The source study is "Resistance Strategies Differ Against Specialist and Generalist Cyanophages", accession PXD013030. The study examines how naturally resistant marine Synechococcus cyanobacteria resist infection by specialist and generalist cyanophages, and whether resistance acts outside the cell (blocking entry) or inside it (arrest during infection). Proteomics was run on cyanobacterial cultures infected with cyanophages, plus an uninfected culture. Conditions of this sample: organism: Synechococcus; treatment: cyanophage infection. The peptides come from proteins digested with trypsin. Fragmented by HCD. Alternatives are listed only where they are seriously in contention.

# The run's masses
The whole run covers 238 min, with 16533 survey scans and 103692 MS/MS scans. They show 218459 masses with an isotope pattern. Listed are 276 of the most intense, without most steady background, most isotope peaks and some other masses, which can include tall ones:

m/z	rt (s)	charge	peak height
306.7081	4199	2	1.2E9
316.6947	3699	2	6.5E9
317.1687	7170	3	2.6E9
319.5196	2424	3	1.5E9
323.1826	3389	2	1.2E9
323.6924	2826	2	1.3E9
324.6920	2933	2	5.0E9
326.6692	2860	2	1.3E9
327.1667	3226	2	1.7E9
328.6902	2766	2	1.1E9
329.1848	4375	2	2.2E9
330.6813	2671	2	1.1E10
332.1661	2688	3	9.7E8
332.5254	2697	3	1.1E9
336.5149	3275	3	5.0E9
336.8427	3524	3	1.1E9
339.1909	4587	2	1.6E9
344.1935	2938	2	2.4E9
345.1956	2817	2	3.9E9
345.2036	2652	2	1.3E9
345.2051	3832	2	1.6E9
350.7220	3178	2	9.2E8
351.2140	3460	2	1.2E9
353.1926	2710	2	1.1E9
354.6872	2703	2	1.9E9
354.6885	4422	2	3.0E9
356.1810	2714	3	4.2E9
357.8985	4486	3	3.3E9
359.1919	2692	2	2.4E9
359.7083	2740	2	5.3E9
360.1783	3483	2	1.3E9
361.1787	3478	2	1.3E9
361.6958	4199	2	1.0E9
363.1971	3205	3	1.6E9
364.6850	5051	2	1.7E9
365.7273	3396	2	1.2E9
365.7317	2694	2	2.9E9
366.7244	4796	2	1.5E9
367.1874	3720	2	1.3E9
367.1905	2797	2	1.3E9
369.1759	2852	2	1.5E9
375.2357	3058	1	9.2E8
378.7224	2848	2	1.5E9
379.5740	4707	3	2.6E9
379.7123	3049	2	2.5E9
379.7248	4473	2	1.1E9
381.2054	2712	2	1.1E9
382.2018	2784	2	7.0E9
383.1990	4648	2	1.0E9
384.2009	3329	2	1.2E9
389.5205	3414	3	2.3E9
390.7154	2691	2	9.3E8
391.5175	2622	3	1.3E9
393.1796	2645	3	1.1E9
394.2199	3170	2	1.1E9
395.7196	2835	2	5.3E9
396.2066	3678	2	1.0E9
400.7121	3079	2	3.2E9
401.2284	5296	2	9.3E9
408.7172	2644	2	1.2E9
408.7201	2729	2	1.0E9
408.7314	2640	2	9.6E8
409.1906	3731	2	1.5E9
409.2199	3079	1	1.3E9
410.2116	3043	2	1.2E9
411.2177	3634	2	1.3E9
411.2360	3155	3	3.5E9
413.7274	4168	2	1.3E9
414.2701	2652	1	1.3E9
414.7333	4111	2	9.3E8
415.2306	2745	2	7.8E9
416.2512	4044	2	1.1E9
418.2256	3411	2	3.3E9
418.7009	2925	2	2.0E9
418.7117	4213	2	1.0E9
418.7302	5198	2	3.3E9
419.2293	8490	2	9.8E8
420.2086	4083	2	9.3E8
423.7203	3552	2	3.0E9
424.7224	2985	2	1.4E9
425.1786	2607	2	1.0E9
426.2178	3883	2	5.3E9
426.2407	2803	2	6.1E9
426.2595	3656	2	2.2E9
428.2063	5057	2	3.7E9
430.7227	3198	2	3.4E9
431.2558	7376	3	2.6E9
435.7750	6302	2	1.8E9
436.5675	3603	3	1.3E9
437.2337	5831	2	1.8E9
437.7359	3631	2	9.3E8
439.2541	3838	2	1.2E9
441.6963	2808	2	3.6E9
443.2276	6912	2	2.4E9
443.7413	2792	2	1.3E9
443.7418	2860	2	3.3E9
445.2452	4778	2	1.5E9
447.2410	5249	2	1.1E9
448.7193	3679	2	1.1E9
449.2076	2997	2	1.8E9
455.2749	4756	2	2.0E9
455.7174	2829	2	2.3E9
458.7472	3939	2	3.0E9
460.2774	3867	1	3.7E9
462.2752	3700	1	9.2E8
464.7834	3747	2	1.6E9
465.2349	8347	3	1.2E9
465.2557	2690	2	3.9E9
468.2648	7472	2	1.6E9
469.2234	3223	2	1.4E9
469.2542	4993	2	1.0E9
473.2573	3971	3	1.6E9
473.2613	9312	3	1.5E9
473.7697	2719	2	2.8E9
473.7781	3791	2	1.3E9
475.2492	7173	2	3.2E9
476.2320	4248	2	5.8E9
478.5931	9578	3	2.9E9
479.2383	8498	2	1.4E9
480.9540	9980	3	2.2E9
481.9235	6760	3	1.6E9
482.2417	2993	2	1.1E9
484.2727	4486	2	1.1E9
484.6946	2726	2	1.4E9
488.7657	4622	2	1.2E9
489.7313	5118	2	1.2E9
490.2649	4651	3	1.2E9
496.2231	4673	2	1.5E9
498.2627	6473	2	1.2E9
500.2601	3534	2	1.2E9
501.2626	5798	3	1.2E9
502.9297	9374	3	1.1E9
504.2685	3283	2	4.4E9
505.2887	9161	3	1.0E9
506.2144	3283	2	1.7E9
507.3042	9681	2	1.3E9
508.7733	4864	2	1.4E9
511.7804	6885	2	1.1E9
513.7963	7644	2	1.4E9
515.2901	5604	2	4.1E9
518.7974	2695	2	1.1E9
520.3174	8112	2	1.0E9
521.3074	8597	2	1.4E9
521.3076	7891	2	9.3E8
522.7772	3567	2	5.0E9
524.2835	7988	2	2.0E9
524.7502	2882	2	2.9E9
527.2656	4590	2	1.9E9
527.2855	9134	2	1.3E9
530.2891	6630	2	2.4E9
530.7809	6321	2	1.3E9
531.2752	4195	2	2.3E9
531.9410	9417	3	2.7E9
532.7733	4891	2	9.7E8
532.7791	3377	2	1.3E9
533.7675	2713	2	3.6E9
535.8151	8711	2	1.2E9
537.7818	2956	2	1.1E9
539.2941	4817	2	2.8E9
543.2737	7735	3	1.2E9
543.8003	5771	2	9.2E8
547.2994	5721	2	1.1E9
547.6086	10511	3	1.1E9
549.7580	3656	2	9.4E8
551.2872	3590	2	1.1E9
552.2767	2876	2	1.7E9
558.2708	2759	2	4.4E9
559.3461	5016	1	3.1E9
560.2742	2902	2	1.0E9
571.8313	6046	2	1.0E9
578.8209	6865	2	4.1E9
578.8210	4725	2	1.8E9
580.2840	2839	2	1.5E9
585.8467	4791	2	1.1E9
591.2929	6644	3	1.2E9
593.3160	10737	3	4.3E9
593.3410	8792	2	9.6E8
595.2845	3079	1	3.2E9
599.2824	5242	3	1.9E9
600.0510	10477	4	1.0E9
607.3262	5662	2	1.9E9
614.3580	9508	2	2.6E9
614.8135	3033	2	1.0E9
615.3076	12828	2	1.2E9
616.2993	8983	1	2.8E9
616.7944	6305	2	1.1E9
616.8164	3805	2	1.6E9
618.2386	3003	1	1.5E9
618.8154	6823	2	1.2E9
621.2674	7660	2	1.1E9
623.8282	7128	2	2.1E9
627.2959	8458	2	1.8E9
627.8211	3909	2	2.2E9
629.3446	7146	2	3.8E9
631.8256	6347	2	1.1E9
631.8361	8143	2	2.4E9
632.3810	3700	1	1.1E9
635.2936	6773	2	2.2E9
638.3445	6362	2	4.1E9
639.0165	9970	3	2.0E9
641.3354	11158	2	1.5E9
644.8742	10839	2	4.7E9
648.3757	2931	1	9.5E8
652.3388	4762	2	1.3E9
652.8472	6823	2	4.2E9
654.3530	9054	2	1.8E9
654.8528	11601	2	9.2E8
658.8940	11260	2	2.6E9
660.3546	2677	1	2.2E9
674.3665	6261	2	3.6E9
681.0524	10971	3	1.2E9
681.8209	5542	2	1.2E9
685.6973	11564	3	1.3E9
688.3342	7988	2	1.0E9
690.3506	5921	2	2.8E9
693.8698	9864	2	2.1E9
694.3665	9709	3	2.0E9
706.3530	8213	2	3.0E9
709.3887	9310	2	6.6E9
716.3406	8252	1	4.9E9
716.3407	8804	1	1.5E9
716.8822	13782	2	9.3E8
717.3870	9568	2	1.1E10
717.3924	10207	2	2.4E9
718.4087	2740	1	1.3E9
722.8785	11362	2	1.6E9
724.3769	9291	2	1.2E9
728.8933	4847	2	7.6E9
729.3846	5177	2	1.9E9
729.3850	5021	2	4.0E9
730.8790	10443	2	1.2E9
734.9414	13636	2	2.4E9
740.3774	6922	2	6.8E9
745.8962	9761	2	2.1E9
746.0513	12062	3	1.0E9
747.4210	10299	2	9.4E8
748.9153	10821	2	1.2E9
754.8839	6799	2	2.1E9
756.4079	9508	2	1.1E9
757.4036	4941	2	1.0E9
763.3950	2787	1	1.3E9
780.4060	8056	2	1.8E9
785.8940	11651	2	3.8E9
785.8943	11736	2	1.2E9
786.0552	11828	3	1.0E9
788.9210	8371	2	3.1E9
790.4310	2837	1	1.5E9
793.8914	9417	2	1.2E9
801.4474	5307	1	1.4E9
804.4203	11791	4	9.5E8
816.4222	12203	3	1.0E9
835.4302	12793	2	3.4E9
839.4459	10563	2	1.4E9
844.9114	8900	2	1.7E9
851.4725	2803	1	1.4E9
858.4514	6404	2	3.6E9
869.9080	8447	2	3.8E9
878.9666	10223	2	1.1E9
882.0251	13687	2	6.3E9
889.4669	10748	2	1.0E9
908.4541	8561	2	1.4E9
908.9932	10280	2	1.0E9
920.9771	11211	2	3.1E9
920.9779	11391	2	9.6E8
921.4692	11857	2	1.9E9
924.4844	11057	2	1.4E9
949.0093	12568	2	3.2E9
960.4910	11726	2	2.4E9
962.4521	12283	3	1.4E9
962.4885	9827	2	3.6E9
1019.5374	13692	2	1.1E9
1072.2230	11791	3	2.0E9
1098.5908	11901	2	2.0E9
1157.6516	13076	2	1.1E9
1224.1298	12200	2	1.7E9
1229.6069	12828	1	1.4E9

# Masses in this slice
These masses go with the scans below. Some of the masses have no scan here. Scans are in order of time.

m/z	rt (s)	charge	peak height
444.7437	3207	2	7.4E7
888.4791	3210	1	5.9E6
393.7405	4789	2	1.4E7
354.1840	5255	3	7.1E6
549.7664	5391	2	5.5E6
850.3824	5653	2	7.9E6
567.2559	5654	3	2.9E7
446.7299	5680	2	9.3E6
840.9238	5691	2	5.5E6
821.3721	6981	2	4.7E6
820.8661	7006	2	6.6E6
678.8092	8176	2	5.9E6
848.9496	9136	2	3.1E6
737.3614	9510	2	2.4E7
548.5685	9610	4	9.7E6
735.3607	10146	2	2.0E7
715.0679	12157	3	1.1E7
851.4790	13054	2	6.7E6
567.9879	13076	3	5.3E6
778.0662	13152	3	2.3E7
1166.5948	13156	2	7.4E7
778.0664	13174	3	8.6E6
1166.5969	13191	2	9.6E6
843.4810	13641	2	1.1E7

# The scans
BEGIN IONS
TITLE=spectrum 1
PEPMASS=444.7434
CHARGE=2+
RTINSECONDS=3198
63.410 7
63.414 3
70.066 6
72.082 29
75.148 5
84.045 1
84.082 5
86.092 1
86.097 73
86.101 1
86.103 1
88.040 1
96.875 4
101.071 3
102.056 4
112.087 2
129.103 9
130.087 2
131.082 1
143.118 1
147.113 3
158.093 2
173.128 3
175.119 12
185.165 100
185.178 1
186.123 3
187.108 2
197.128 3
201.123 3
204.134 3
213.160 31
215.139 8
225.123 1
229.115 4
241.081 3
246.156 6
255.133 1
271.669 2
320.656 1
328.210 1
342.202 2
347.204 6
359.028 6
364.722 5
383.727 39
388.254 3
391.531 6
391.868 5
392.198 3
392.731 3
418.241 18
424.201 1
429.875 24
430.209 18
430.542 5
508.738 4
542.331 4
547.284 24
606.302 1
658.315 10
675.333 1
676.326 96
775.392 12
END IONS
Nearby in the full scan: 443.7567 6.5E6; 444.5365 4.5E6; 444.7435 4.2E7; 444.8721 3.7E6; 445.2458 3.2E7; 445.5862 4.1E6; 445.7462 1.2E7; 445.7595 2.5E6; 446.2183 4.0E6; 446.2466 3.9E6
Peak assignments: 175.119 is y(1), 246.156 is y(2), 347.204 is y(3), 418.241 is y(4), 547.284 is y(5), 676.326 is y(6), 775.392 is y(7), 213.160 is b(2), 342.202 is b(3), 158.093 is y(1)-NH3, 658.315 is y(6)-H2O, 185.165 is a(2), 72.082 is immonium V, 84.045 is immonium E-H2O, 86.097 is immonium L/I, 102.056 is immonium E, 112.087 is immonium R-NH3
Match: LVEEATAR
Reliability: high, 99%
Other candidates: none

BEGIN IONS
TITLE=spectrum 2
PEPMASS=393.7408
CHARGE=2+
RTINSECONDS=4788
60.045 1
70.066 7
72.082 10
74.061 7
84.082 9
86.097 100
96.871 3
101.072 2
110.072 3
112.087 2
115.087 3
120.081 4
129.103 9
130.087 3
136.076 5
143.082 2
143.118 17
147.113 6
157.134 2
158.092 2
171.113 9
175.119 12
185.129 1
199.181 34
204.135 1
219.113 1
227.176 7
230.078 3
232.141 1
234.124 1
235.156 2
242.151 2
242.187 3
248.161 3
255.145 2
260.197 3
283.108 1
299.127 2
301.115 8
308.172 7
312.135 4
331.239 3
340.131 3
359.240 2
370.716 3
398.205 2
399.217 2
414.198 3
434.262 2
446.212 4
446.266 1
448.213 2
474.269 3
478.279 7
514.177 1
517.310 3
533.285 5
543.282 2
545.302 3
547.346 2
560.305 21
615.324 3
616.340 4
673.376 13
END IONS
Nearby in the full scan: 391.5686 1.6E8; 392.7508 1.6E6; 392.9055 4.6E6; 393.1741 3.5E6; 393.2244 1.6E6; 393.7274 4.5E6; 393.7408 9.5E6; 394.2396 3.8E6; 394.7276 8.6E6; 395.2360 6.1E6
Peak assignments: 147.113 is y(1), 260.197 is y(2), 560.305 is y(5), 227.176 is b(2), 129.103 is y(1)-H2O, 130.087 is y(1)-NH3, 242.187 is y(2)-H2O, 543.282 is y(5)-NH3, 199.181 is a(2), 157.134 is internal AI-CO, 185.129 is internal AI, 230.078 is internal DN, 301.115 is internal DNA, 414.198 is internal LDNA, 84.082 is immonium K-NH3, 86.097 is immonium L/I
Match: LLDNAIK
Reliability: medium, 80%
Other candidates: none

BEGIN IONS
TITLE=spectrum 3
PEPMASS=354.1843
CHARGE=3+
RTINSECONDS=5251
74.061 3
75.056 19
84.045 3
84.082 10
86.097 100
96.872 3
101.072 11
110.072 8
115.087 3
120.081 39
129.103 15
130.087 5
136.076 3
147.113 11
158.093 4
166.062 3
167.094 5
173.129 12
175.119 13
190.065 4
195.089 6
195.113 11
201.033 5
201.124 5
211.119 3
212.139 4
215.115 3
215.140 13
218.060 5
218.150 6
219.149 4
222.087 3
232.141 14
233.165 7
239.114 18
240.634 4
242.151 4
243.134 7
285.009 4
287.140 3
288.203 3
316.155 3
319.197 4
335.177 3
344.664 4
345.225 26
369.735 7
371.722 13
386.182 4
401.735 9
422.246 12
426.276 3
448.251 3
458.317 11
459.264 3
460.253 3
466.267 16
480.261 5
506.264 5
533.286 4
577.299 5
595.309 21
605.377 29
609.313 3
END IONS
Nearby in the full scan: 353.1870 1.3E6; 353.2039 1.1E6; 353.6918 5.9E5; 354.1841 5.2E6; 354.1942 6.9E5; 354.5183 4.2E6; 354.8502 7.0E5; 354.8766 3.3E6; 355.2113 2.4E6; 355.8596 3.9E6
Peak assignments: 175.119 is y(1), 232.141 is y(2), 345.225 is y(3), 605.377 is y(5), 371.722 is y(6)^2, 422.246 is y(7)^2, 335.177 is y(8)^3, 218.060 is b(2), 158.093 is y(1)-NH3, 215.115 is y(2)-NH3, 190.065 is a(2), 211.119 is internal TH-CO, 239.114 is internal TH, 386.182 is internal THF, 74.061 is immonium T, 86.097 is immonium L/I, 110.072 is immonium H, 120.081 is immonium F
Match: GC(+57.02)THFIIGR
Reliability: high, 99%
Other candidates: none

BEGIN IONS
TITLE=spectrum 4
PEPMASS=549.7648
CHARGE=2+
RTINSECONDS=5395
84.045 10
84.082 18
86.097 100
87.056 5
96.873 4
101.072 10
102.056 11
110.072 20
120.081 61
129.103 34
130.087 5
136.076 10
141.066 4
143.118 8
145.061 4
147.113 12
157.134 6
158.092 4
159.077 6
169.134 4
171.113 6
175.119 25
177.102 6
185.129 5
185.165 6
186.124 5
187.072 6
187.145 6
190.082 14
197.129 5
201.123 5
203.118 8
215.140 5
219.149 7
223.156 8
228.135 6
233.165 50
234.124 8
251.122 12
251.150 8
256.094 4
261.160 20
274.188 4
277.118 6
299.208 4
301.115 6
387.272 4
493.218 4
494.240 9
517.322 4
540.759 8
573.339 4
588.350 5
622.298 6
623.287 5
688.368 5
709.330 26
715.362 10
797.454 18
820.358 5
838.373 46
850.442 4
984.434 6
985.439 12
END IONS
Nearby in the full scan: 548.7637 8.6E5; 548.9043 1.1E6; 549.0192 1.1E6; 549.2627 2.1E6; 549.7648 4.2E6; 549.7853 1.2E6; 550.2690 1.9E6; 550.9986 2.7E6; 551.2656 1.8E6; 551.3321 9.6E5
Peak assignments: 175.119 is y(1), 494.240 is y(4), 622.298 is y(5), 709.330 is y(6), 838.373 is y(7), 985.439 is y(8), 261.160 is b(2), 158.092 is y(1)-NH3, 820.358 is y(7)-H2O, 233.165 is a(2), 540.759 is precursor-H2O^2, 277.118 is internal FE, 84.045 is immonium E-H2O, 86.097 is immonium L/I, 101.072 is immonium Q, 102.056 is immonium E, 120.081 is immonium F
Match: LFESQTSMR
Reliability: high, 99%
Other candidates: none

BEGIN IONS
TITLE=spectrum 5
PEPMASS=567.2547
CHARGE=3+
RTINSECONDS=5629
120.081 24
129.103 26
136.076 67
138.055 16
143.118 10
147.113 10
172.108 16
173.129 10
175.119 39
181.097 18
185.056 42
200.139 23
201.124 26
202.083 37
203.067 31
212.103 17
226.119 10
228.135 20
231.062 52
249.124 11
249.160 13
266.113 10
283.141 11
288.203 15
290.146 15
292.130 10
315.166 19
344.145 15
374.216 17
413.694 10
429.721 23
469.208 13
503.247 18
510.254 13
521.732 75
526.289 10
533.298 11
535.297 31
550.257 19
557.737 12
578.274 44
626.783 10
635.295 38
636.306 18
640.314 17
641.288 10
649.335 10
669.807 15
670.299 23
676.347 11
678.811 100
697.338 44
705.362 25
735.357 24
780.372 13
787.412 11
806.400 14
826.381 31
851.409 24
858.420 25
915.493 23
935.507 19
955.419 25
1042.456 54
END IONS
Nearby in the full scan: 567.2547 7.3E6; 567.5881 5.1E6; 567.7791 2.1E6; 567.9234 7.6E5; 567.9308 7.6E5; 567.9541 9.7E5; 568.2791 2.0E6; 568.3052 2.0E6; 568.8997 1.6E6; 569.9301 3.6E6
Peak assignments: 175.119 is y(1), 374.216 is y(3), 640.314 is y(5), 697.338 is y(6), 826.381 is y(7), 413.694 is y(7)^2, 955.419 is y(8), 1042.456 is y(9), 521.732 is y(9)^2, 578.274 is y(10)^2, 635.295 is y(11)^2, 678.811 is y(12)^2, 735.357 is y(13)^2, 231.062 is b(2), 344.145 is b(3), 469.208 is y(8)-H2O^2, 626.783 is y(11)-NH3^2, 669.807 is y(12)-H2O^2, 670.299 is y(12)-NH3^2, 203.067 is a(2), 173.129 is internal LS-CO, 200.139 is internal NL-CO, 201.124 is internal LS, 202.083 is internal SN, 228.135 is internal NL, 315.166 is internal LSN
Match: DDLSNLSEEGHEQAR
Reliability: high, 99%
Other candidates: none

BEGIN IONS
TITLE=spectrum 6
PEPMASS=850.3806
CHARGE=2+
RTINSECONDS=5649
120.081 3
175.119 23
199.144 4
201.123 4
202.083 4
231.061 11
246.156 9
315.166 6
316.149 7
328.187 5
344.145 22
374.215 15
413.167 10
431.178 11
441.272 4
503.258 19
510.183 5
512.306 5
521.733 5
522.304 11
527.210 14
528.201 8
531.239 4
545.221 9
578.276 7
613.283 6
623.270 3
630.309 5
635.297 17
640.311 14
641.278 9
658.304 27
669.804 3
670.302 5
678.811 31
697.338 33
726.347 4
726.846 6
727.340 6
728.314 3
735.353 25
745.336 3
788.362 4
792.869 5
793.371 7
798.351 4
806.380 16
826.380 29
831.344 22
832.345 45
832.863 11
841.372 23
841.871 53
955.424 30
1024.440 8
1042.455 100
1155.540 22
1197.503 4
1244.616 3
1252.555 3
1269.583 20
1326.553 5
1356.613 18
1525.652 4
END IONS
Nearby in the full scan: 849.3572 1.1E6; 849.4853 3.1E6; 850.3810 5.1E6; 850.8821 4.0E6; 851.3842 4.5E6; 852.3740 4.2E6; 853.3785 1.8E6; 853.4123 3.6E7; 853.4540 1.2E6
Same neutral mass as scan 5, at another charge and at about the same time. Recurring here: scan 5's y(7), y(8), y(9), y(9)^2, y(10)^2, y(11)^2, y(12)^2 and y(13)^2.
Peak assignments: 175.119 is y(1), 246.156 is y(2), 374.215 is y(3), 503.258 is y(4), 640.311 is y(5), 697.338 is y(6), 826.380 is y(7), 955.424 is y(8), 1042.455 is y(9), 521.733 is y(9)^2, 1155.540 is y(10), 578.276 is y(10)^2, 1269.583 is y(11), 635.297 is y(11)^2, 1356.613 is y(12), 678.811 is y(12)^2, 735.353 is y(13)^2, 792.869 is y(14)^2, 231.061 is b(2), 344.145 is b(3), 431.178 is b(4), 545.221 is b(5), 658.304 is b(6), 745.336 is b(7), 1197.503 is b(11), 1326.553 is b(12), 1525.652 is b(14), 1024.440 is y(9)-H2O, 1252.555 is y(11)-NH3, 669.804 is y(12)-H2O^2, 670.302 is y(12)-NH3^2, 726.347 is y(13)-H2O^2, 726.846 is y(13)-NH3^2, 413.167 is b(4)-H2O, 527.210 is b(5)-H2O, 641.278 is b(6)-NH3, 728.314 is b(7)-NH3, 316.149 is a(3), 630.309 is a(6), 841.372 is precursor-H2O^2, 841.871 is precursor-NH3^2, 201.123 is internal LS, 202.083 is internal SN, 315.166 is internal LSN, 793.371 is y(14)^2 iso1
Match: DDLSNLSEEGHEQAR
Reliability: high, 99%
Other candidates: none

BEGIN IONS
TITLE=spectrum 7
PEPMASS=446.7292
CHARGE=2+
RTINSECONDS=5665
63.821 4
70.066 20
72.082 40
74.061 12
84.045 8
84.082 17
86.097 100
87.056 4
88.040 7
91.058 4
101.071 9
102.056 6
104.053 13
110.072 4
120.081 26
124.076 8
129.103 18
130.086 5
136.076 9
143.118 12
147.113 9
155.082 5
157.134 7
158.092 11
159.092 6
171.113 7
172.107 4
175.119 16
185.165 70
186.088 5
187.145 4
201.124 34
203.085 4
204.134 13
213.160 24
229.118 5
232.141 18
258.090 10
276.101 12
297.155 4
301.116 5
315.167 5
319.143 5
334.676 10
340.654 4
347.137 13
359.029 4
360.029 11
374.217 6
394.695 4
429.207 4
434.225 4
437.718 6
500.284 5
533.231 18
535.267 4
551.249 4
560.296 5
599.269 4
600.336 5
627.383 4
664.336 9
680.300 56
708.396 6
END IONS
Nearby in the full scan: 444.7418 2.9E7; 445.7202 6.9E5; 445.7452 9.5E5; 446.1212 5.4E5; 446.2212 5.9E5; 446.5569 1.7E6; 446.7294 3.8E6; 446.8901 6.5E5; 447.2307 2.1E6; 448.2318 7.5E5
Peak assignments: 175.119 is y(1), 232.141 is y(2), 533.231 is y(5), 680.300 is y(6), 340.654 is y(6)^2, 213.160 is b(2), 158.092 is y(1)-NH3, 185.165 is a(2), 72.082 is immonium V, 84.045 is immonium E-H2O, 86.097 is immonium L/I, 88.040 is immonium D, 102.056 is immonium E, 120.081 is immonium F
Match: LVFGEDGR
Reliability: fairly high, 90%
Other candidates: none

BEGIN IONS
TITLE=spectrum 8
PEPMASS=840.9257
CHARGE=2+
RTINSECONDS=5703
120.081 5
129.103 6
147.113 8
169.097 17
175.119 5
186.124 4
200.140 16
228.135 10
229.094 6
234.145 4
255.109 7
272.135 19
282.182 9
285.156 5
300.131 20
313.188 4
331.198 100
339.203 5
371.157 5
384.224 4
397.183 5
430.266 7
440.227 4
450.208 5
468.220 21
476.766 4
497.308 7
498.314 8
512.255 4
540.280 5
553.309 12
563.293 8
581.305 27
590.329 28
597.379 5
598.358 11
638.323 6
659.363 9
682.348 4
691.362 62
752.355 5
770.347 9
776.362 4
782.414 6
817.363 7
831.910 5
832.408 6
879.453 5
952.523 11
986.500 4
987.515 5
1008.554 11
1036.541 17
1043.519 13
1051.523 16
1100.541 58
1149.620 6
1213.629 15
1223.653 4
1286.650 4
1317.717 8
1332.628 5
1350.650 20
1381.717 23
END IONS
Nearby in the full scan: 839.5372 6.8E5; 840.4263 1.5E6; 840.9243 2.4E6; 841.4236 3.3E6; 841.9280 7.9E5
Peak assignments: 147.113 is y(1), 234.145 is y(2), 331.198 is y(3), 430.266 is y(4), 598.358 is y(6), 986.500 is y(10), 1043.519 is y(11), 1100.541 is y(12), 1213.629 is y(13), 1381.717 is y(15), 691.362 is y(15)^2, 229.094 is b(4), 300.131 is b(5), 397.183 is b(6), 468.220 is b(7), 581.305 is b(8), 638.323 is b(9), 1350.650 is b(17), 129.103 is y(1)-H2O, 313.188 is y(3)-H2O, 1036.541 is y(12)-CH4SO, 1149.620 is y(13)-CH4SO, 1317.717 is y(15)-CH4SO, 659.363 is y(15)-CH4SO^2, 450.208 is b(7)-H2O, 563.293 is b(8)-H2O, 1286.650 is b(17)-CH4SO, 1332.628 is b(17)-H2O, 272.135 is a(5), 440.227 is a(7), 553.309 is a(8), 832.408 is precursor-NH3^2, 169.097 is internal AP, 228.135 is internal IGG, 282.182 is internal PAI, 285.156 is internal IGGG, 339.203 is internal PAIG, 512.255 is internal PM(+15.99)PAV
Match: GGGGAPAIGGGSPM(+15.99)PAVPSK
Reliability: high, 99%
Other candidates: none

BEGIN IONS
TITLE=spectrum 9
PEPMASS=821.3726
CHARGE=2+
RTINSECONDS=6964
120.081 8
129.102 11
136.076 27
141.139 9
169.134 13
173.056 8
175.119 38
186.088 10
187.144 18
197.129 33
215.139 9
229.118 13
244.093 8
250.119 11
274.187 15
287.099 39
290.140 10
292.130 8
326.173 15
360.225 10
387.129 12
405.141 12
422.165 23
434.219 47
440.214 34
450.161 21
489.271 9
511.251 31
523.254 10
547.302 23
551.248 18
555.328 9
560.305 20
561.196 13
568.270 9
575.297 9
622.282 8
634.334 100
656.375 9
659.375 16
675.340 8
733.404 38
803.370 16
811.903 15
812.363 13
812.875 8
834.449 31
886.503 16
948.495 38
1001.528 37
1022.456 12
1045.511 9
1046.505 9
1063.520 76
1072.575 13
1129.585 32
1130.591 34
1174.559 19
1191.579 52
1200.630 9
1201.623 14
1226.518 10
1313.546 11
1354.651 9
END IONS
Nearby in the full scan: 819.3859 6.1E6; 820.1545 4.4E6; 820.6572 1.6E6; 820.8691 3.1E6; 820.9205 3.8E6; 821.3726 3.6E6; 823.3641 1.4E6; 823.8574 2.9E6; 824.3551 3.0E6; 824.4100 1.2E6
Peak assignments: 175.119 is y(1), 1022.456 is y(9), 1226.518 is y(11), 1313.546 is y(12), 229.118 is b(2)
Match: LDVSGM(+15.99)SGNTMEIDR selected as M+1
Reliability: medium, 70%
Other candidates: none

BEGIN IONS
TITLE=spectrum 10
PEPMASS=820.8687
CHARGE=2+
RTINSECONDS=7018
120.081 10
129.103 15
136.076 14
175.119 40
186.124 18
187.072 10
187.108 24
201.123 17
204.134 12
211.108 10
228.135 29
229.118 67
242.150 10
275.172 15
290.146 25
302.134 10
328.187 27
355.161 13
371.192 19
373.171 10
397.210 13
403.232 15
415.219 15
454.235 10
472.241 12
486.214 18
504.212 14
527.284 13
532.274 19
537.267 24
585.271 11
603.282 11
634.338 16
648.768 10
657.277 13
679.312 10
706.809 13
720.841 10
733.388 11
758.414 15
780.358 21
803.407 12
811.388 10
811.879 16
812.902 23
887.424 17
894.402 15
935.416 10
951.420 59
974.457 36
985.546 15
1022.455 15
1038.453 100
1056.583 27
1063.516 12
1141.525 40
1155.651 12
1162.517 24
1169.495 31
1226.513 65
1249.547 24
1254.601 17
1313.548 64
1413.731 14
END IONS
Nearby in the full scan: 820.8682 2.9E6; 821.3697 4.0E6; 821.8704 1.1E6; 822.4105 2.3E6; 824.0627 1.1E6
Peak assignments: 175.119 is y(1), 290.146 is y(2), 403.232 is y(3), 532.274 is y(4), 679.312 is y(5), 780.358 is y(6), 894.402 is y(7), 951.420 is y(8), 1038.453 is y(9), 1169.495 is y(10), 1226.513 is y(11), 1313.548 is y(12), 657.277 is y(12)^2, 706.809 is y(13)^2, 229.118 is b(2), 328.187 is b(3), 415.219 is b(4), 472.241 is b(5), 603.282 is b(6), 887.424 is y(8)-CH4SO, 974.457 is y(9)-CH4SO, 1162.517 is y(11)-CH4SO, 1249.547 is y(12)-CH4SO, 648.768 is y(12)-NH3^2, 211.108 is b(2)-H2O, 397.210 is b(4)-H2O, 454.235 is b(5)-H2O, 585.271 is b(6)-H2O, 201.123 is a(2), 187.108 is internal VS, 302.134 is internal DVS
Match: LDVSGMSGNTM(+15.99)EIDR
Reliability: high, 99%
Other candidates: none

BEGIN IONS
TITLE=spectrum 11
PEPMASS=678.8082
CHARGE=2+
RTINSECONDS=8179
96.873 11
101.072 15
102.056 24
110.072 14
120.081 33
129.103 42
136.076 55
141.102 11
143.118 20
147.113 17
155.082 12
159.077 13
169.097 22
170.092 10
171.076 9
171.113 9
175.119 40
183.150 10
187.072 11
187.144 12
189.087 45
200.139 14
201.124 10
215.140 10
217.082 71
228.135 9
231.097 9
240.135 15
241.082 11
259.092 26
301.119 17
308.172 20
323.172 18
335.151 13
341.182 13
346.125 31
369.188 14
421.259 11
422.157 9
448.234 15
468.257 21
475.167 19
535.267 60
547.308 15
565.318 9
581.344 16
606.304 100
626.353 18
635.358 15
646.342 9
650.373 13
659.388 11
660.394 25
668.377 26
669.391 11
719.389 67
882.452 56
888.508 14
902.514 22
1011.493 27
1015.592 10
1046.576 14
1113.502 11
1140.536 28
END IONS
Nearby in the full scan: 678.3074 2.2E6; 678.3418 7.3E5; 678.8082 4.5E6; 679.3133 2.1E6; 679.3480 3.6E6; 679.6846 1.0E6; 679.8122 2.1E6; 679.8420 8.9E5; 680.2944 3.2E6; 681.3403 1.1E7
Peak assignments: 175.119 is y(1), 335.151 is y(2), 448.234 is y(3), 535.267 is y(4), 606.304 is y(5), 719.389 is y(6), 882.452 is y(7), 1011.493 is y(8), 1140.536 is y(9), 217.082 is b(2), 346.125 is b(3), 475.167 is b(4), 189.087 is a(2), 159.077 is internal AS, 201.124 is internal SL, 231.097 is internal EE-CO, 241.082 is internal EE-H2O, 259.092 is internal EE, 422.157 is internal EEY, 102.056 is immonium E, 136.076 is immonium Y
Match: SEEEYLASLC(+57.02)R
Reliability: high, 99%
Other candidates: none

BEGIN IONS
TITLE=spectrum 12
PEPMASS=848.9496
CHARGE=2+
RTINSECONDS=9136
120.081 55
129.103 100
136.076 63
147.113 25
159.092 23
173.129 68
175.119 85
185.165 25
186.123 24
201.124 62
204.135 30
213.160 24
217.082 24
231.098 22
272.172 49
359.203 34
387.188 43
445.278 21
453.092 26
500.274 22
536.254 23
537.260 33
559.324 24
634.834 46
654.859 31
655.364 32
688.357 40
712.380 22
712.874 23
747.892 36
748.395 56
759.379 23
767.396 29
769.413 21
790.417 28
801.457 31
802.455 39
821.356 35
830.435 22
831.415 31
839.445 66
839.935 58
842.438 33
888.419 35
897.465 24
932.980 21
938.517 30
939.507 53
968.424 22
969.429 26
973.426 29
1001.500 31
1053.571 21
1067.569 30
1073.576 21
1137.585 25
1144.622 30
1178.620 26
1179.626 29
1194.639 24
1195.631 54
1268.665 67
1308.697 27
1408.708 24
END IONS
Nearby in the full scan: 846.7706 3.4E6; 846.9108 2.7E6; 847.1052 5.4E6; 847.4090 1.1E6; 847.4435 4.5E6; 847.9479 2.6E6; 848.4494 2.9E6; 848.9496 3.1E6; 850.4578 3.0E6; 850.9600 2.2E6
Peak assignments: 175.119 is y(1), 759.379 is y(8), 888.419 is y(9), 1001.500 is y(10), 1268.665 is y(13), 634.834 is y(13)^2, 213.160 is b(2), 938.517 is b(9), 185.165 is a(2), 839.935 is precursor-H2O^2
Match: LVDTPGILEAGDGGLNR
Reliability: fairly high, 90%
Other candidates: none
Likely co-fragmented peptide: TVADIQQHLESLSPR, charge 2, m/z 847.45; its peaks: 201.124 is b(2), 272.172 is y(2), 359.203 is y(3), 387.188 is b(4), 500.274 is b(5), 559.324 is y(5)

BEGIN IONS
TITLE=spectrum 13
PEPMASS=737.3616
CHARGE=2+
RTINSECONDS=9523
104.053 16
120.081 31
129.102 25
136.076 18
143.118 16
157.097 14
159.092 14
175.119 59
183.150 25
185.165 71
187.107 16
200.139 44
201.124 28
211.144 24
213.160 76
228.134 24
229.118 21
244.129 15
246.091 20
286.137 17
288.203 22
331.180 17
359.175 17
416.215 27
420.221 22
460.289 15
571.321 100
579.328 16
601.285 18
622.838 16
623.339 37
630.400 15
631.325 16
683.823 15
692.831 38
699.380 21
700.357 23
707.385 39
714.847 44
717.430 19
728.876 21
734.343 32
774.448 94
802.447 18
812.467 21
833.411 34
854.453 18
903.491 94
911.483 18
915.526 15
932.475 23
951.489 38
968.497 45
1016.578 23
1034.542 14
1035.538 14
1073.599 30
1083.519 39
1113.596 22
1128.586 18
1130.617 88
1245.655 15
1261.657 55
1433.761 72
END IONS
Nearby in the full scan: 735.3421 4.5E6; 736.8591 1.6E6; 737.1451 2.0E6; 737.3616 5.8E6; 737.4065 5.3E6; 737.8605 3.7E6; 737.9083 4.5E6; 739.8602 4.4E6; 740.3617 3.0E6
Peak assignments: 175.119 is y(1), 579.328 is y(5), 707.385 is y(7), 854.453 is y(8), 911.483 is y(9), 968.497 is y(10), 1083.519 is y(11), 157.097 is b(2), 244.129 is b(3), 129.102 is a(2), 120.081 is immonium F, 136.076 is immonium Y
Match: VGSFDGGFGAGYLAR
Reliability: high, 99%
Other candidates: none
Likely co-fragmented peptide: VLMGGLEGSAVTAIR, charge 2, m/z 737.41; its peaks: 213.160 is b(2), 288.203 is y(2), 460.289 is y(4), 717.430 is y(7), 774.448 is y(8), 903.491 is y(9), 1016.578 is y(10), 1073.599 is y(11), 1130.617 is y(12), 1261.657 is y(13)

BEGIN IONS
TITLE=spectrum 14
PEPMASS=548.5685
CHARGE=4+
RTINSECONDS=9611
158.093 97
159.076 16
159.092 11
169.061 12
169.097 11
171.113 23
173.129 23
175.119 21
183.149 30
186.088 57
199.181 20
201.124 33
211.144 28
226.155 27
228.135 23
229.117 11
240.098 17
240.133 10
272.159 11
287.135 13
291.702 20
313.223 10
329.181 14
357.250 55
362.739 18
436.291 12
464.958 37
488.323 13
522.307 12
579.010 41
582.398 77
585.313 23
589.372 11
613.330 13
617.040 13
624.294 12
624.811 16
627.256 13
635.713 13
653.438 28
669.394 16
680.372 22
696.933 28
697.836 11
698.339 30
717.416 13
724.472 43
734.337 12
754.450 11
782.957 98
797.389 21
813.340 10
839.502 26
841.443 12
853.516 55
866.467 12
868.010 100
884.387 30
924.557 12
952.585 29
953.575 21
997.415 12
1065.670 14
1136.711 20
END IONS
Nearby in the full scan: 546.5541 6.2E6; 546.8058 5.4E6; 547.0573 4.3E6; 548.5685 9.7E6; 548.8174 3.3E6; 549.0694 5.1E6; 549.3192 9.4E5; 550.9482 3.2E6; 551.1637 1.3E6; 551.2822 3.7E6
Peak assignments: 357.250 is y(3), 582.398 is y(5), 291.702 is y(5)^2, 653.438 is y(6), 724.472 is y(7), 362.739 is y(7)^2, 853.516 is y(8), 952.585 is y(9), 1065.670 is y(10), 1136.711 is y(11), 696.933 is y(13)^2, 464.958 is y(13)^3, 754.450 is y(14)^2, 782.957 is y(15)^2, 522.307 is y(15)^3, 839.502 is y(16)^2, 868.010 is y(17)^2, 579.010 is y(17)^3, 924.557 is y(18)^2, 635.713 is y(19)^3, 669.394 is y(20)^3, 186.088 is b(2), 287.135 is b(3), 169.061 is b(2)-NH3, 158.093 is a(2), 159.076 is internal TG, 169.097 is internal AP, 171.113 is internal GL, 183.149 is internal PI-CO, 201.124 is internal VE-CO, 211.144 is internal PI, 226.155 is internal PK, 228.135 is internal GLG, 229.117 is internal VE, 240.133 is internal AAP, 272.159 is internal TGL, 329.181 is internal TGLG, 436.291 is internal PKPI
Match: NATGLGLGDAK(+57.02)ALVEAAPKPIK
Reliability: medium, 70%
Other candidates: none

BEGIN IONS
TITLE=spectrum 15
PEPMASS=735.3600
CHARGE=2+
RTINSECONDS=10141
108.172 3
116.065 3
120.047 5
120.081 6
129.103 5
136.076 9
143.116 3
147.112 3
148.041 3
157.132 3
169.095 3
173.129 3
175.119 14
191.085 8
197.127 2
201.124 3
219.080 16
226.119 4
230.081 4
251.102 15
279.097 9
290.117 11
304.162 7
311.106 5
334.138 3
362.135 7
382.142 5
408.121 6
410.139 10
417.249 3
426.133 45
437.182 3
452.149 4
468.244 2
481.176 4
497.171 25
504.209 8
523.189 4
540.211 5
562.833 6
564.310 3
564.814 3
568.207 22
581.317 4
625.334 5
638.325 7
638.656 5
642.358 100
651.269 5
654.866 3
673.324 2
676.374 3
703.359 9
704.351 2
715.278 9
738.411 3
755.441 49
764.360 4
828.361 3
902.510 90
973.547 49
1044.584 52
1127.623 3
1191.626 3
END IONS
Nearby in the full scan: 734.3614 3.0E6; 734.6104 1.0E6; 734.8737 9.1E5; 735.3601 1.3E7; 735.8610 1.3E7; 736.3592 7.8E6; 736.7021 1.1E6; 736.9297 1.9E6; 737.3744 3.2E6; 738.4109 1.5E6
Peak assignments: 175.119 is y(1), 304.162 is y(2), 417.249 is y(3), 642.358 is y(5), 755.441 is y(6), 902.510 is y(7), 973.547 is y(8), 1044.584 is y(9), 1191.626 is y(10), 279.097 is b(2), 426.133 is b(3), 497.171 is b(4), 568.207 is b(5), 715.278 is b(6), 828.361 is b(7), 625.334 is y(5)-NH3, 738.411 is y(6)-NH3, 1127.623 is y(10)-CH4SO, 362.135 is b(3)-CH4SO, 408.121 is b(3)-H2O, 504.209 is b(5)-CH4SO, 764.360 is b(7)-CH4SO, 251.102 is a(2), 540.211 is a(5), 703.359 is precursor-CH4SO^2, 191.085 is internal M(+15.99)A-CO, 219.080 is internal M(+15.99)A, 226.119 is internal PQ, 290.117 is internal M(+15.99)AA, 311.106 is internal YM(+15.99), 382.142 is internal YM(+15.99)A, 437.182 is internal M(+15.99)AAF, 468.244 is internal PQIE, 120.081 is immonium F, 136.076 is immonium Y
Match: DYM(+15.99)AAFLPQIER
Reliability: high, 99%
Other candidates: none

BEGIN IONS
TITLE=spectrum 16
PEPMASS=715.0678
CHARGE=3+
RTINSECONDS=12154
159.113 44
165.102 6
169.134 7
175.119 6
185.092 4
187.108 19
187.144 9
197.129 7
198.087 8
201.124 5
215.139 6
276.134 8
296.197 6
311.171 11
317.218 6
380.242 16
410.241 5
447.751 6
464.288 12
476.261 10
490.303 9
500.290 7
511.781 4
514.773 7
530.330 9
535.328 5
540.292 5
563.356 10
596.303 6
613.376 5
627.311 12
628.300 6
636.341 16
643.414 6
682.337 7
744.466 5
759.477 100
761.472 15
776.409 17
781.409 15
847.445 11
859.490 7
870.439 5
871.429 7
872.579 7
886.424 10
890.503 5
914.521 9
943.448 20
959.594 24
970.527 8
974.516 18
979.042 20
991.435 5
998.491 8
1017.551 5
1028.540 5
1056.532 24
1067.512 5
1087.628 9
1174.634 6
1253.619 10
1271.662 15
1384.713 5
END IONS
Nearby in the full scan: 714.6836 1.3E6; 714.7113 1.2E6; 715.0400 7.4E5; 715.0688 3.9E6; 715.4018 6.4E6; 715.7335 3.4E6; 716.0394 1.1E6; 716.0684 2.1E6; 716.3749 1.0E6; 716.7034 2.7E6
Peak assignments: 317.218 is y(3), 159.113 is y(3)^2, 464.288 is y(4), 563.356 is y(5), 759.477 is y(7), 380.242 is y(7)^2, 959.594 is y(9), 914.521 is y(17)^2, 979.042 is y(18)^2, 187.108 is b(2), 886.424 is b(8), 943.448 is b(9), 1056.532 is b(10), 1384.713 is b(13), 535.328 is y(10)-H2O^2, 970.527 is y(18)-NH3^2, 1253.619 is b(12)-H2O, 627.311 is b(12)-H2O^2, 1028.540 is a(10), 169.134 is internal PV-CO, 197.129 is internal PV, 201.124 is internal SL, 296.197 is internal PVV, 500.290 is internal PVVFG, 613.376 is internal PVVFGI
Match: SVEGDRELGLQSLPVVFGIK
Reliability: high, 99%
Other candidates: none
Likely co-fragmented peptide: FQPVNVGEPSIDDTIEILR, charge 3, m/z 714.71; its peaks: 175.119 is y(1), 276.134 is b(2), 530.330 is y(4), 643.414 is y(5), 744.466 is y(6), 859.490 is y(7), 871.429 is b(8), 974.516 is y(8), 1174.634 is y(10)

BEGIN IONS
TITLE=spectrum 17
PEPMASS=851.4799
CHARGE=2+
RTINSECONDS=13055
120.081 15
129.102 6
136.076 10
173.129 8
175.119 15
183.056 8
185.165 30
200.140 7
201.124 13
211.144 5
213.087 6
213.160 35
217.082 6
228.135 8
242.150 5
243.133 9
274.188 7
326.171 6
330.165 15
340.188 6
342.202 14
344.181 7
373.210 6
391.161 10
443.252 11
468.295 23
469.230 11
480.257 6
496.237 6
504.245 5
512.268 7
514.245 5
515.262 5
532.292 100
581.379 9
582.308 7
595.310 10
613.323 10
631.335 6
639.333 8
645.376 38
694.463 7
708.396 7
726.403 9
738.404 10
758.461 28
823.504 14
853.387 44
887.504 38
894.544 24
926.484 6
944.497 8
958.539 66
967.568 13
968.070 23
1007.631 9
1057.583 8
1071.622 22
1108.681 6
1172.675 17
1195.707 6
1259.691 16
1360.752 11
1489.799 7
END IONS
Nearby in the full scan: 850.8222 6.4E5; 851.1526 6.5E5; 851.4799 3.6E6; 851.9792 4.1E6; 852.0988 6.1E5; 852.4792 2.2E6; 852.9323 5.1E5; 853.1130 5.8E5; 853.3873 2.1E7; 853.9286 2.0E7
Peak assignments: 175.119 is y(1), 532.292 is y(4), 645.376 is y(5), 758.461 is y(6), 887.504 is y(7), 958.539 is y(8), 1071.622 is y(9), 1172.675 is y(10), 1259.691 is y(11), 1360.752 is y(12), 1489.799 is y(13), 213.160 is b(2), 342.202 is b(3), 443.252 is b(4), 631.335 is b(6), 944.497 is b(9), 1057.583 is b(10), 468.295 is y(4)-CH4SO, 515.262 is y(4)-NH3, 581.379 is y(5)-CH4SO, 694.463 is y(6)-CH4SO, 823.504 is y(7)-CH4SO, 894.544 is y(8)-CH4SO, 1007.631 is y(9)-CH4SO, 1108.681 is y(10)-CH4SO, 1195.707 is y(11)-CH4SO, 512.268 is b(5)-H2O, 613.323 is b(6)-H2O, 726.403 is b(7)-H2O, 926.484 is b(9)-H2O, 185.165 is a(2), 211.144 is internal LP, 243.133 is internal LE, 326.171 is internal LET-H2O, 344.181 is internal LET, 373.210 is internal STLA
Match: VLETSTLAELLPM(+15.99)IR
Reliability: high, 99%
Other candidates: none

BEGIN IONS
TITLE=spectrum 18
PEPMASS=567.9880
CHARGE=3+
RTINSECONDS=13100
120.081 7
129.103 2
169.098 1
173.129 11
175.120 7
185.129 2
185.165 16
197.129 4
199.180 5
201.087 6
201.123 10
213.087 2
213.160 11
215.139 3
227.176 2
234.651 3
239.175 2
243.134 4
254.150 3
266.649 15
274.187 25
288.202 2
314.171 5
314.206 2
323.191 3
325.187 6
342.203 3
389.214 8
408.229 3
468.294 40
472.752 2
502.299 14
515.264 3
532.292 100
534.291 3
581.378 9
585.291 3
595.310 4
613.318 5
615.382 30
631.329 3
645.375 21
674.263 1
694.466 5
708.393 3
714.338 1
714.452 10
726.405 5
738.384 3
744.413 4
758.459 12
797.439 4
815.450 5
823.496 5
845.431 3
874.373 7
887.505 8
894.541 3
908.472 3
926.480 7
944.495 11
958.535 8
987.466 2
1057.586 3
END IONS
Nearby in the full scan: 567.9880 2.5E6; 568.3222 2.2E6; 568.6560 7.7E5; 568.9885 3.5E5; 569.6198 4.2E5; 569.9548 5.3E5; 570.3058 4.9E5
Same neutral mass as scan 17, at another charge. Shared peaks include that scan's b(9), b(10), y(1), y(4), y(5), y(6), y(7) and y(8).
Peak assignments: 175.120 is y(1), 288.202 is y(2), 532.292 is y(4), 266.649 is y(4)^2, 645.375 is y(5), 323.191 is y(5)^2, 758.459 is y(6), 887.505 is y(7), 958.535 is y(8), 213.160 is b(2), 342.203 is b(3), 631.329 is b(6), 744.413 is b(7), 815.450 is b(8), 944.495 is b(9), 1057.586 is b(10), 468.294 is y(4)-CH4SO, 515.264 is y(4)-NH3, 234.651 is y(4)-CH4SO^2, 581.378 is y(5)-CH4SO, 694.466 is y(6)-CH4SO, 894.541 is y(8)-CH4SO, 613.318 is b(6)-H2O, 726.405 is b(7)-H2O, 797.439 is b(8)-H2O, 926.480 is b(9)-H2O, 185.165 is a(2), 314.206 is a(3), 185.129 is internal LA, 197.129 is internal TL-H2O, 199.180 is internal LL-CO, 201.087 is internal AE, 215.139 is internal TL, 227.176 is internal LL, 243.134 is internal LE, 314.171 is internal LAE
Match: VLETSTLAELLPM(+15.99)IR
Reliability: high, 99%
Other candidates: none

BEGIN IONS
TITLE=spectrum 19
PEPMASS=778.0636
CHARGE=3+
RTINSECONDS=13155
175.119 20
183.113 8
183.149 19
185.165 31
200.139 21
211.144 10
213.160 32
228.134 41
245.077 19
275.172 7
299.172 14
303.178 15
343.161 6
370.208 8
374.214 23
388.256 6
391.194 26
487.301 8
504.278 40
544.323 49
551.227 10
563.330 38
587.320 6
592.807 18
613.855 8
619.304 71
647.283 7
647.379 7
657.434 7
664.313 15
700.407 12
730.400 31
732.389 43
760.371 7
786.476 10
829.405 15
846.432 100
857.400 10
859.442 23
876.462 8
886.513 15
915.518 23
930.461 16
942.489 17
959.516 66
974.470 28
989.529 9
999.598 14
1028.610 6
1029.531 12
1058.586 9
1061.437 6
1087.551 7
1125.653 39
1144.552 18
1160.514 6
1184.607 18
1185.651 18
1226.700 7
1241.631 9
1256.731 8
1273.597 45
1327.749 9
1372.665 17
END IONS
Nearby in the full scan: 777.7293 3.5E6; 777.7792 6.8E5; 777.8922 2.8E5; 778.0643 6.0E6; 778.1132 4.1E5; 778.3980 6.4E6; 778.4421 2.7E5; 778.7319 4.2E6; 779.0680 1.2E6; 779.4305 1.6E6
Peak assignments: 175.119 is y(1), 303.178 is y(3), 374.214 is y(4), 487.301 is y(5), 544.323 is y(6), 730.400 is y(7), 859.442 is y(8), 974.470 is y(9), 1087.551 is y(10), 1184.607 is y(11), 592.807 is y(11)^2, 1241.631 is y(12), 228.134 is b(2), 391.194 is b(3), 551.227 is b(4), 664.313 is b(5), 876.462 is b(7), 647.283 is b(5)-NH3, 760.371 is b(6)-NH3, 200.139 is a(2), 299.172 is internal GIAG
Match: INYC(+57.02)LIVGGTGPLDEWGIAGAR
Reliability: high, 99%
Other candidates: none

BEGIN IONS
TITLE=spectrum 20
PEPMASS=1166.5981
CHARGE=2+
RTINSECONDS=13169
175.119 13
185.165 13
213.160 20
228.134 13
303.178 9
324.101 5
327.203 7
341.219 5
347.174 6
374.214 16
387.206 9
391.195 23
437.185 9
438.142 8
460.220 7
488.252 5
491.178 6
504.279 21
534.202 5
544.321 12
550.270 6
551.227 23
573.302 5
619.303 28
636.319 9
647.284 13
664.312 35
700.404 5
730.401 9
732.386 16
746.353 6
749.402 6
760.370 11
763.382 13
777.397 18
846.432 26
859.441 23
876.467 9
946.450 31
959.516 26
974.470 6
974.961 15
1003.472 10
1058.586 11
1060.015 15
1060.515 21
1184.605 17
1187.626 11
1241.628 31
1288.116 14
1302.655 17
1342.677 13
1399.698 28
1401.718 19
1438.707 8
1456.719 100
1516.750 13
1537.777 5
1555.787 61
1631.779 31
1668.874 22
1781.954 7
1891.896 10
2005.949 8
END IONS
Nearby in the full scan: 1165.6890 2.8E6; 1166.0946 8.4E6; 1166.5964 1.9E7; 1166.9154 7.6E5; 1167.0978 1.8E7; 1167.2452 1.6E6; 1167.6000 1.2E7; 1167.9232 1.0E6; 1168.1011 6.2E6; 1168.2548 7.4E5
The same neutral mass as scan 19, in a different charge state and at about the same time. Recurring here: scan 19's y(3), y(4), y(6), y(7), y(8), y(9), y(11) and y(12).
Peak assignments: 175.119 is y(1), 303.178 is y(3), 374.214 is y(4), 544.321 is y(6), 730.401 is y(7), 859.441 is y(8), 974.470 is y(9), 1184.605 is y(11), 1241.628 is y(12), 1342.677 is y(13), 1399.698 is y(14), 1456.719 is y(15), 1555.787 is y(16), 1668.874 is y(17), 1781.954 is y(18), 228.134 is b(2), 391.195 is b(3), 551.227 is b(4), 664.312 is b(5), 777.397 is b(6), 876.467 is b(7), 1438.707 is y(15)-H2O, 1537.777 is y(16)-H2O, 534.202 is b(4)-NH3, 647.284 is b(5)-NH3, 760.370 is b(6)-NH3, 636.319 is a(5), 749.402 is a(6), 185.165 is internal IV-CO, 213.160 is internal IV, 324.101 is internal YC(+57.02), 327.203 is internal IVGG, 387.206 is internal C(+57.02)LI, 437.185 is internal YC(+57.02)L, 438.142 is internal NYC(+57.02), 550.270 is internal YC(+57.02)LI
Match: INYC(+57.02)LIVGGTGPLDEWGIAGAR
Reliability: high, 99%
Other candidates: none

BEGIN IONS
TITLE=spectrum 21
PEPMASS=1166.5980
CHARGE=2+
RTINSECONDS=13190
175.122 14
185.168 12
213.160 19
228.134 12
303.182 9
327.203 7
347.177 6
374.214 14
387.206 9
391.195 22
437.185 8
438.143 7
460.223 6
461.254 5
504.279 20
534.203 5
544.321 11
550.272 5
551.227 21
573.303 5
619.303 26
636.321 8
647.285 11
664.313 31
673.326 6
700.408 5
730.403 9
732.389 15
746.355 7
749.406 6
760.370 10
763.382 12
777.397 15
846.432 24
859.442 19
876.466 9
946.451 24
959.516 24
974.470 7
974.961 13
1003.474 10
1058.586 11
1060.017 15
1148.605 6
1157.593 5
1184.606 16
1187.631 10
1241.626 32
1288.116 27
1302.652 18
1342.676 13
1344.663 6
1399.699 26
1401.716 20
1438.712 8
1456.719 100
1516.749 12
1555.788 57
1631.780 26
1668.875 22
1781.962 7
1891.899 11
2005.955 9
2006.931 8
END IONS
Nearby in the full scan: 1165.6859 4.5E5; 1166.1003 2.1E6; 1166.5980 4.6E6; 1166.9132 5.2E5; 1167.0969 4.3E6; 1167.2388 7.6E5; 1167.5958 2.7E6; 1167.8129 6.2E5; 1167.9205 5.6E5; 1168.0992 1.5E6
Same precursor as scan 20 and at about the same time. Shared peaks include scan 20's y(11), y(12), y(13), y(14), y(15), y(16), y(17) and y(18).
Peak assignments: 175.122 is y(1), 374.214 is y(4), 544.321 is y(6), 730.403 is y(7), 859.442 is y(8), 974.470 is y(9), 1184.606 is y(11), 1241.626 is y(12), 1342.676 is y(13), 1399.699 is y(14), 1456.719 is y(15), 1555.788 is y(16), 1668.875 is y(17), 1781.962 is y(18), 228.134 is b(2), 391.195 is b(3), 551.227 is b(4), 664.313 is b(5), 777.397 is b(6), 876.466 is b(7), 1438.712 is y(15)-H2O, 534.203 is b(4)-NH3, 647.285 is b(5)-NH3, 760.370 is b(6)-NH3, 636.321 is a(5), 749.406 is a(6), 1157.593 is precursor-H2O^2, 213.160 is internal IV, 327.203 is internal IVGG, 387.206 is internal C(+57.02)LI, 437.185 is internal YC(+57.02)L, 438.143 is internal NYC(+57.02), 550.272 is internal YC(+57.02)LI
Match: INYC(+57.02)LIVGGTGPLDEWGIAGAR
Reliability: high, 99%
Other candidates: none

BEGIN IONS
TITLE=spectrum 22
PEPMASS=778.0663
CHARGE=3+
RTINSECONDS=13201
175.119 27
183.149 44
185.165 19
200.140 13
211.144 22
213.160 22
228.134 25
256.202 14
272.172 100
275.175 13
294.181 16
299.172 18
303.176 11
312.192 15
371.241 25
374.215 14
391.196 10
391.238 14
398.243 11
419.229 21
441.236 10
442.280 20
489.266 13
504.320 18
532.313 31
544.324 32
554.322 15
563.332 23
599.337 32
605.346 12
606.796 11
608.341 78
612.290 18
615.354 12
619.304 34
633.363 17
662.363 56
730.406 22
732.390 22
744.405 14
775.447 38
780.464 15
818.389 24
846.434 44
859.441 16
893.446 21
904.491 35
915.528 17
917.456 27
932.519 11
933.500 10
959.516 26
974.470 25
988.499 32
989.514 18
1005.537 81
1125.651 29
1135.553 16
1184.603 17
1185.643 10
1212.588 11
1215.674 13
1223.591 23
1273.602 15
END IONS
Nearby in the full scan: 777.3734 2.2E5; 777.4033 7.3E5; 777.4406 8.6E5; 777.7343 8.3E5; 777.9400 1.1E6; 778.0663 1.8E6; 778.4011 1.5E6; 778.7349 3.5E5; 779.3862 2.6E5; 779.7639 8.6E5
Same neutral mass as scan 21, in a different charge state and at about the same time. Recurring here: scan 21's b(3), y(1), y(4), y(6), y(7), y(8), y(9) and y(11).
Peak assignments: 175.119 is y(1), 303.176 is y(3), 374.215 is y(4), 544.324 is y(6), 730.406 is y(7), 859.441 is y(8), 974.470 is y(9), 1184.603 is y(11), 228.134 is b(2), 391.196 is b(3), 933.500 is b(8), 200.140 is a(2)
Match: INYC(+57.02)LIVGGTGPLDEWGIAGAR
Reliability: fairly high, 90%
Other candidates: none

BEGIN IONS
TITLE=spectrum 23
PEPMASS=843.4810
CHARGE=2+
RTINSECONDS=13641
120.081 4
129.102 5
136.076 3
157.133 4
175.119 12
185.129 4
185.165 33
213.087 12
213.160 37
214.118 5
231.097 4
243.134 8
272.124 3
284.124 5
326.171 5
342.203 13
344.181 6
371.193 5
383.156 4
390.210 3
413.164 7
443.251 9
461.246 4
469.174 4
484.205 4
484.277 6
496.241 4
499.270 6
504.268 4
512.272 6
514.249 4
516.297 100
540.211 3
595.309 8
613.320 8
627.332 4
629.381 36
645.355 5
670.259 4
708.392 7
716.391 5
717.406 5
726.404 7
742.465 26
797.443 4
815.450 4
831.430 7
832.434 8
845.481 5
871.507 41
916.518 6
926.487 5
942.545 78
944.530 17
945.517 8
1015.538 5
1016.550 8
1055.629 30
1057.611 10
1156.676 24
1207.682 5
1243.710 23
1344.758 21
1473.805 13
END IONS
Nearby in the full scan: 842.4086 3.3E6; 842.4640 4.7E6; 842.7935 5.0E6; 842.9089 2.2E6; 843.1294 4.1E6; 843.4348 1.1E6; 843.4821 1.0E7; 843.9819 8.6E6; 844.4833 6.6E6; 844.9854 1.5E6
Relative to scan 18, this peptide measures about 15.99 Da lighter. The peaks in common include that scan's b(2), b(3), b(8) and y(1). Moved by the same mass: that scan's y(4) to 516.297, y(5) to 629.381, y(6) to 742.465, y(7) to 871.507, y(8) to 942.545.
Peak assignments: 175.119 is y(1), 516.297 is y(4), 629.381 is y(5), 742.465 is y(6), 871.507 is y(7), 942.545 is y(8), 1055.629 is y(9), 1156.676 is y(10), 1243.710 is y(11), 1344.758 is y(12), 1473.805 is y(13), 213.160 is b(2), 342.203 is b(3), 443.251 is b(4), 815.450 is b(8), 499.270 is y(4)-NH3, 512.272 is b(5)-H2O, 613.320 is b(6)-H2O, 726.404 is b(7)-H2O, 797.443 is b(8)-H2O, 926.487 is b(9)-H2O, 185.165 is a(2), 157.133 is internal LA-CO, 185.129 is internal LA, 213.087 is internal ET-H2O, 231.097 is internal ET, 243.134 is internal LE, 326.171 is internal LET-H2O, 344.181 is internal LET
Match: VLETSTLAELLPMIR
Reliability: high, 99%
Other candidates: none

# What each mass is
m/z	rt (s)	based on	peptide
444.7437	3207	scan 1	LVEEATAR
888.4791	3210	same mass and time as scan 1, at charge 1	LVEEATAR
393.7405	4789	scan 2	LLDNAIK (uncertain)
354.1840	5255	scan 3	GC(+57.02)THFIIGR
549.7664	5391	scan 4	LFESQTSMR
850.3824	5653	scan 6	DDLSNLSEEGHEQAR
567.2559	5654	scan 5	DDLSNLSEEGHEQAR
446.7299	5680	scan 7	LVFGEDGR
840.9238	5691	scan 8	GGGGAPAIGGGSPM(+15.99)PAVPSK
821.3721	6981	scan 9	LDVSGM(+15.99)SGNTMEIDR selected as M+1 (uncertain)
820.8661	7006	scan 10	LDVSGMSGNTM(+15.99)EIDR
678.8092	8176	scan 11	SEEEYLASLC(+57.02)R
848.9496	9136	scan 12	LVDTPGILEAGDGGLNR
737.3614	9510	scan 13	VGSFDGGFGAGYLAR
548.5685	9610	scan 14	NATGLGLGDAK(+57.02)ALVEAAPKPIK (uncertain)
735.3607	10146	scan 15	DYM(+15.99)AAFLPQIER
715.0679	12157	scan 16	SVEGDRELGLQSLPVVFGIK
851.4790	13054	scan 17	VLETSTLAELLPM(+15.99)IR
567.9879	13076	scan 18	VLETSTLAELLPM(+15.99)IR
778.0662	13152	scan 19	INYC(+57.02)LIVGGTGPLDEWGIAGAR
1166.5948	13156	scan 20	INYC(+57.02)LIVGGTGPLDEWGIAGAR
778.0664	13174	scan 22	INYC(+57.02)LIVGGTGPLDEWGIAGAR
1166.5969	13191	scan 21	INYC(+57.02)LIVGGTGPLDEWGIAGAR
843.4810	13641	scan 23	VLETSTLAELLPMIR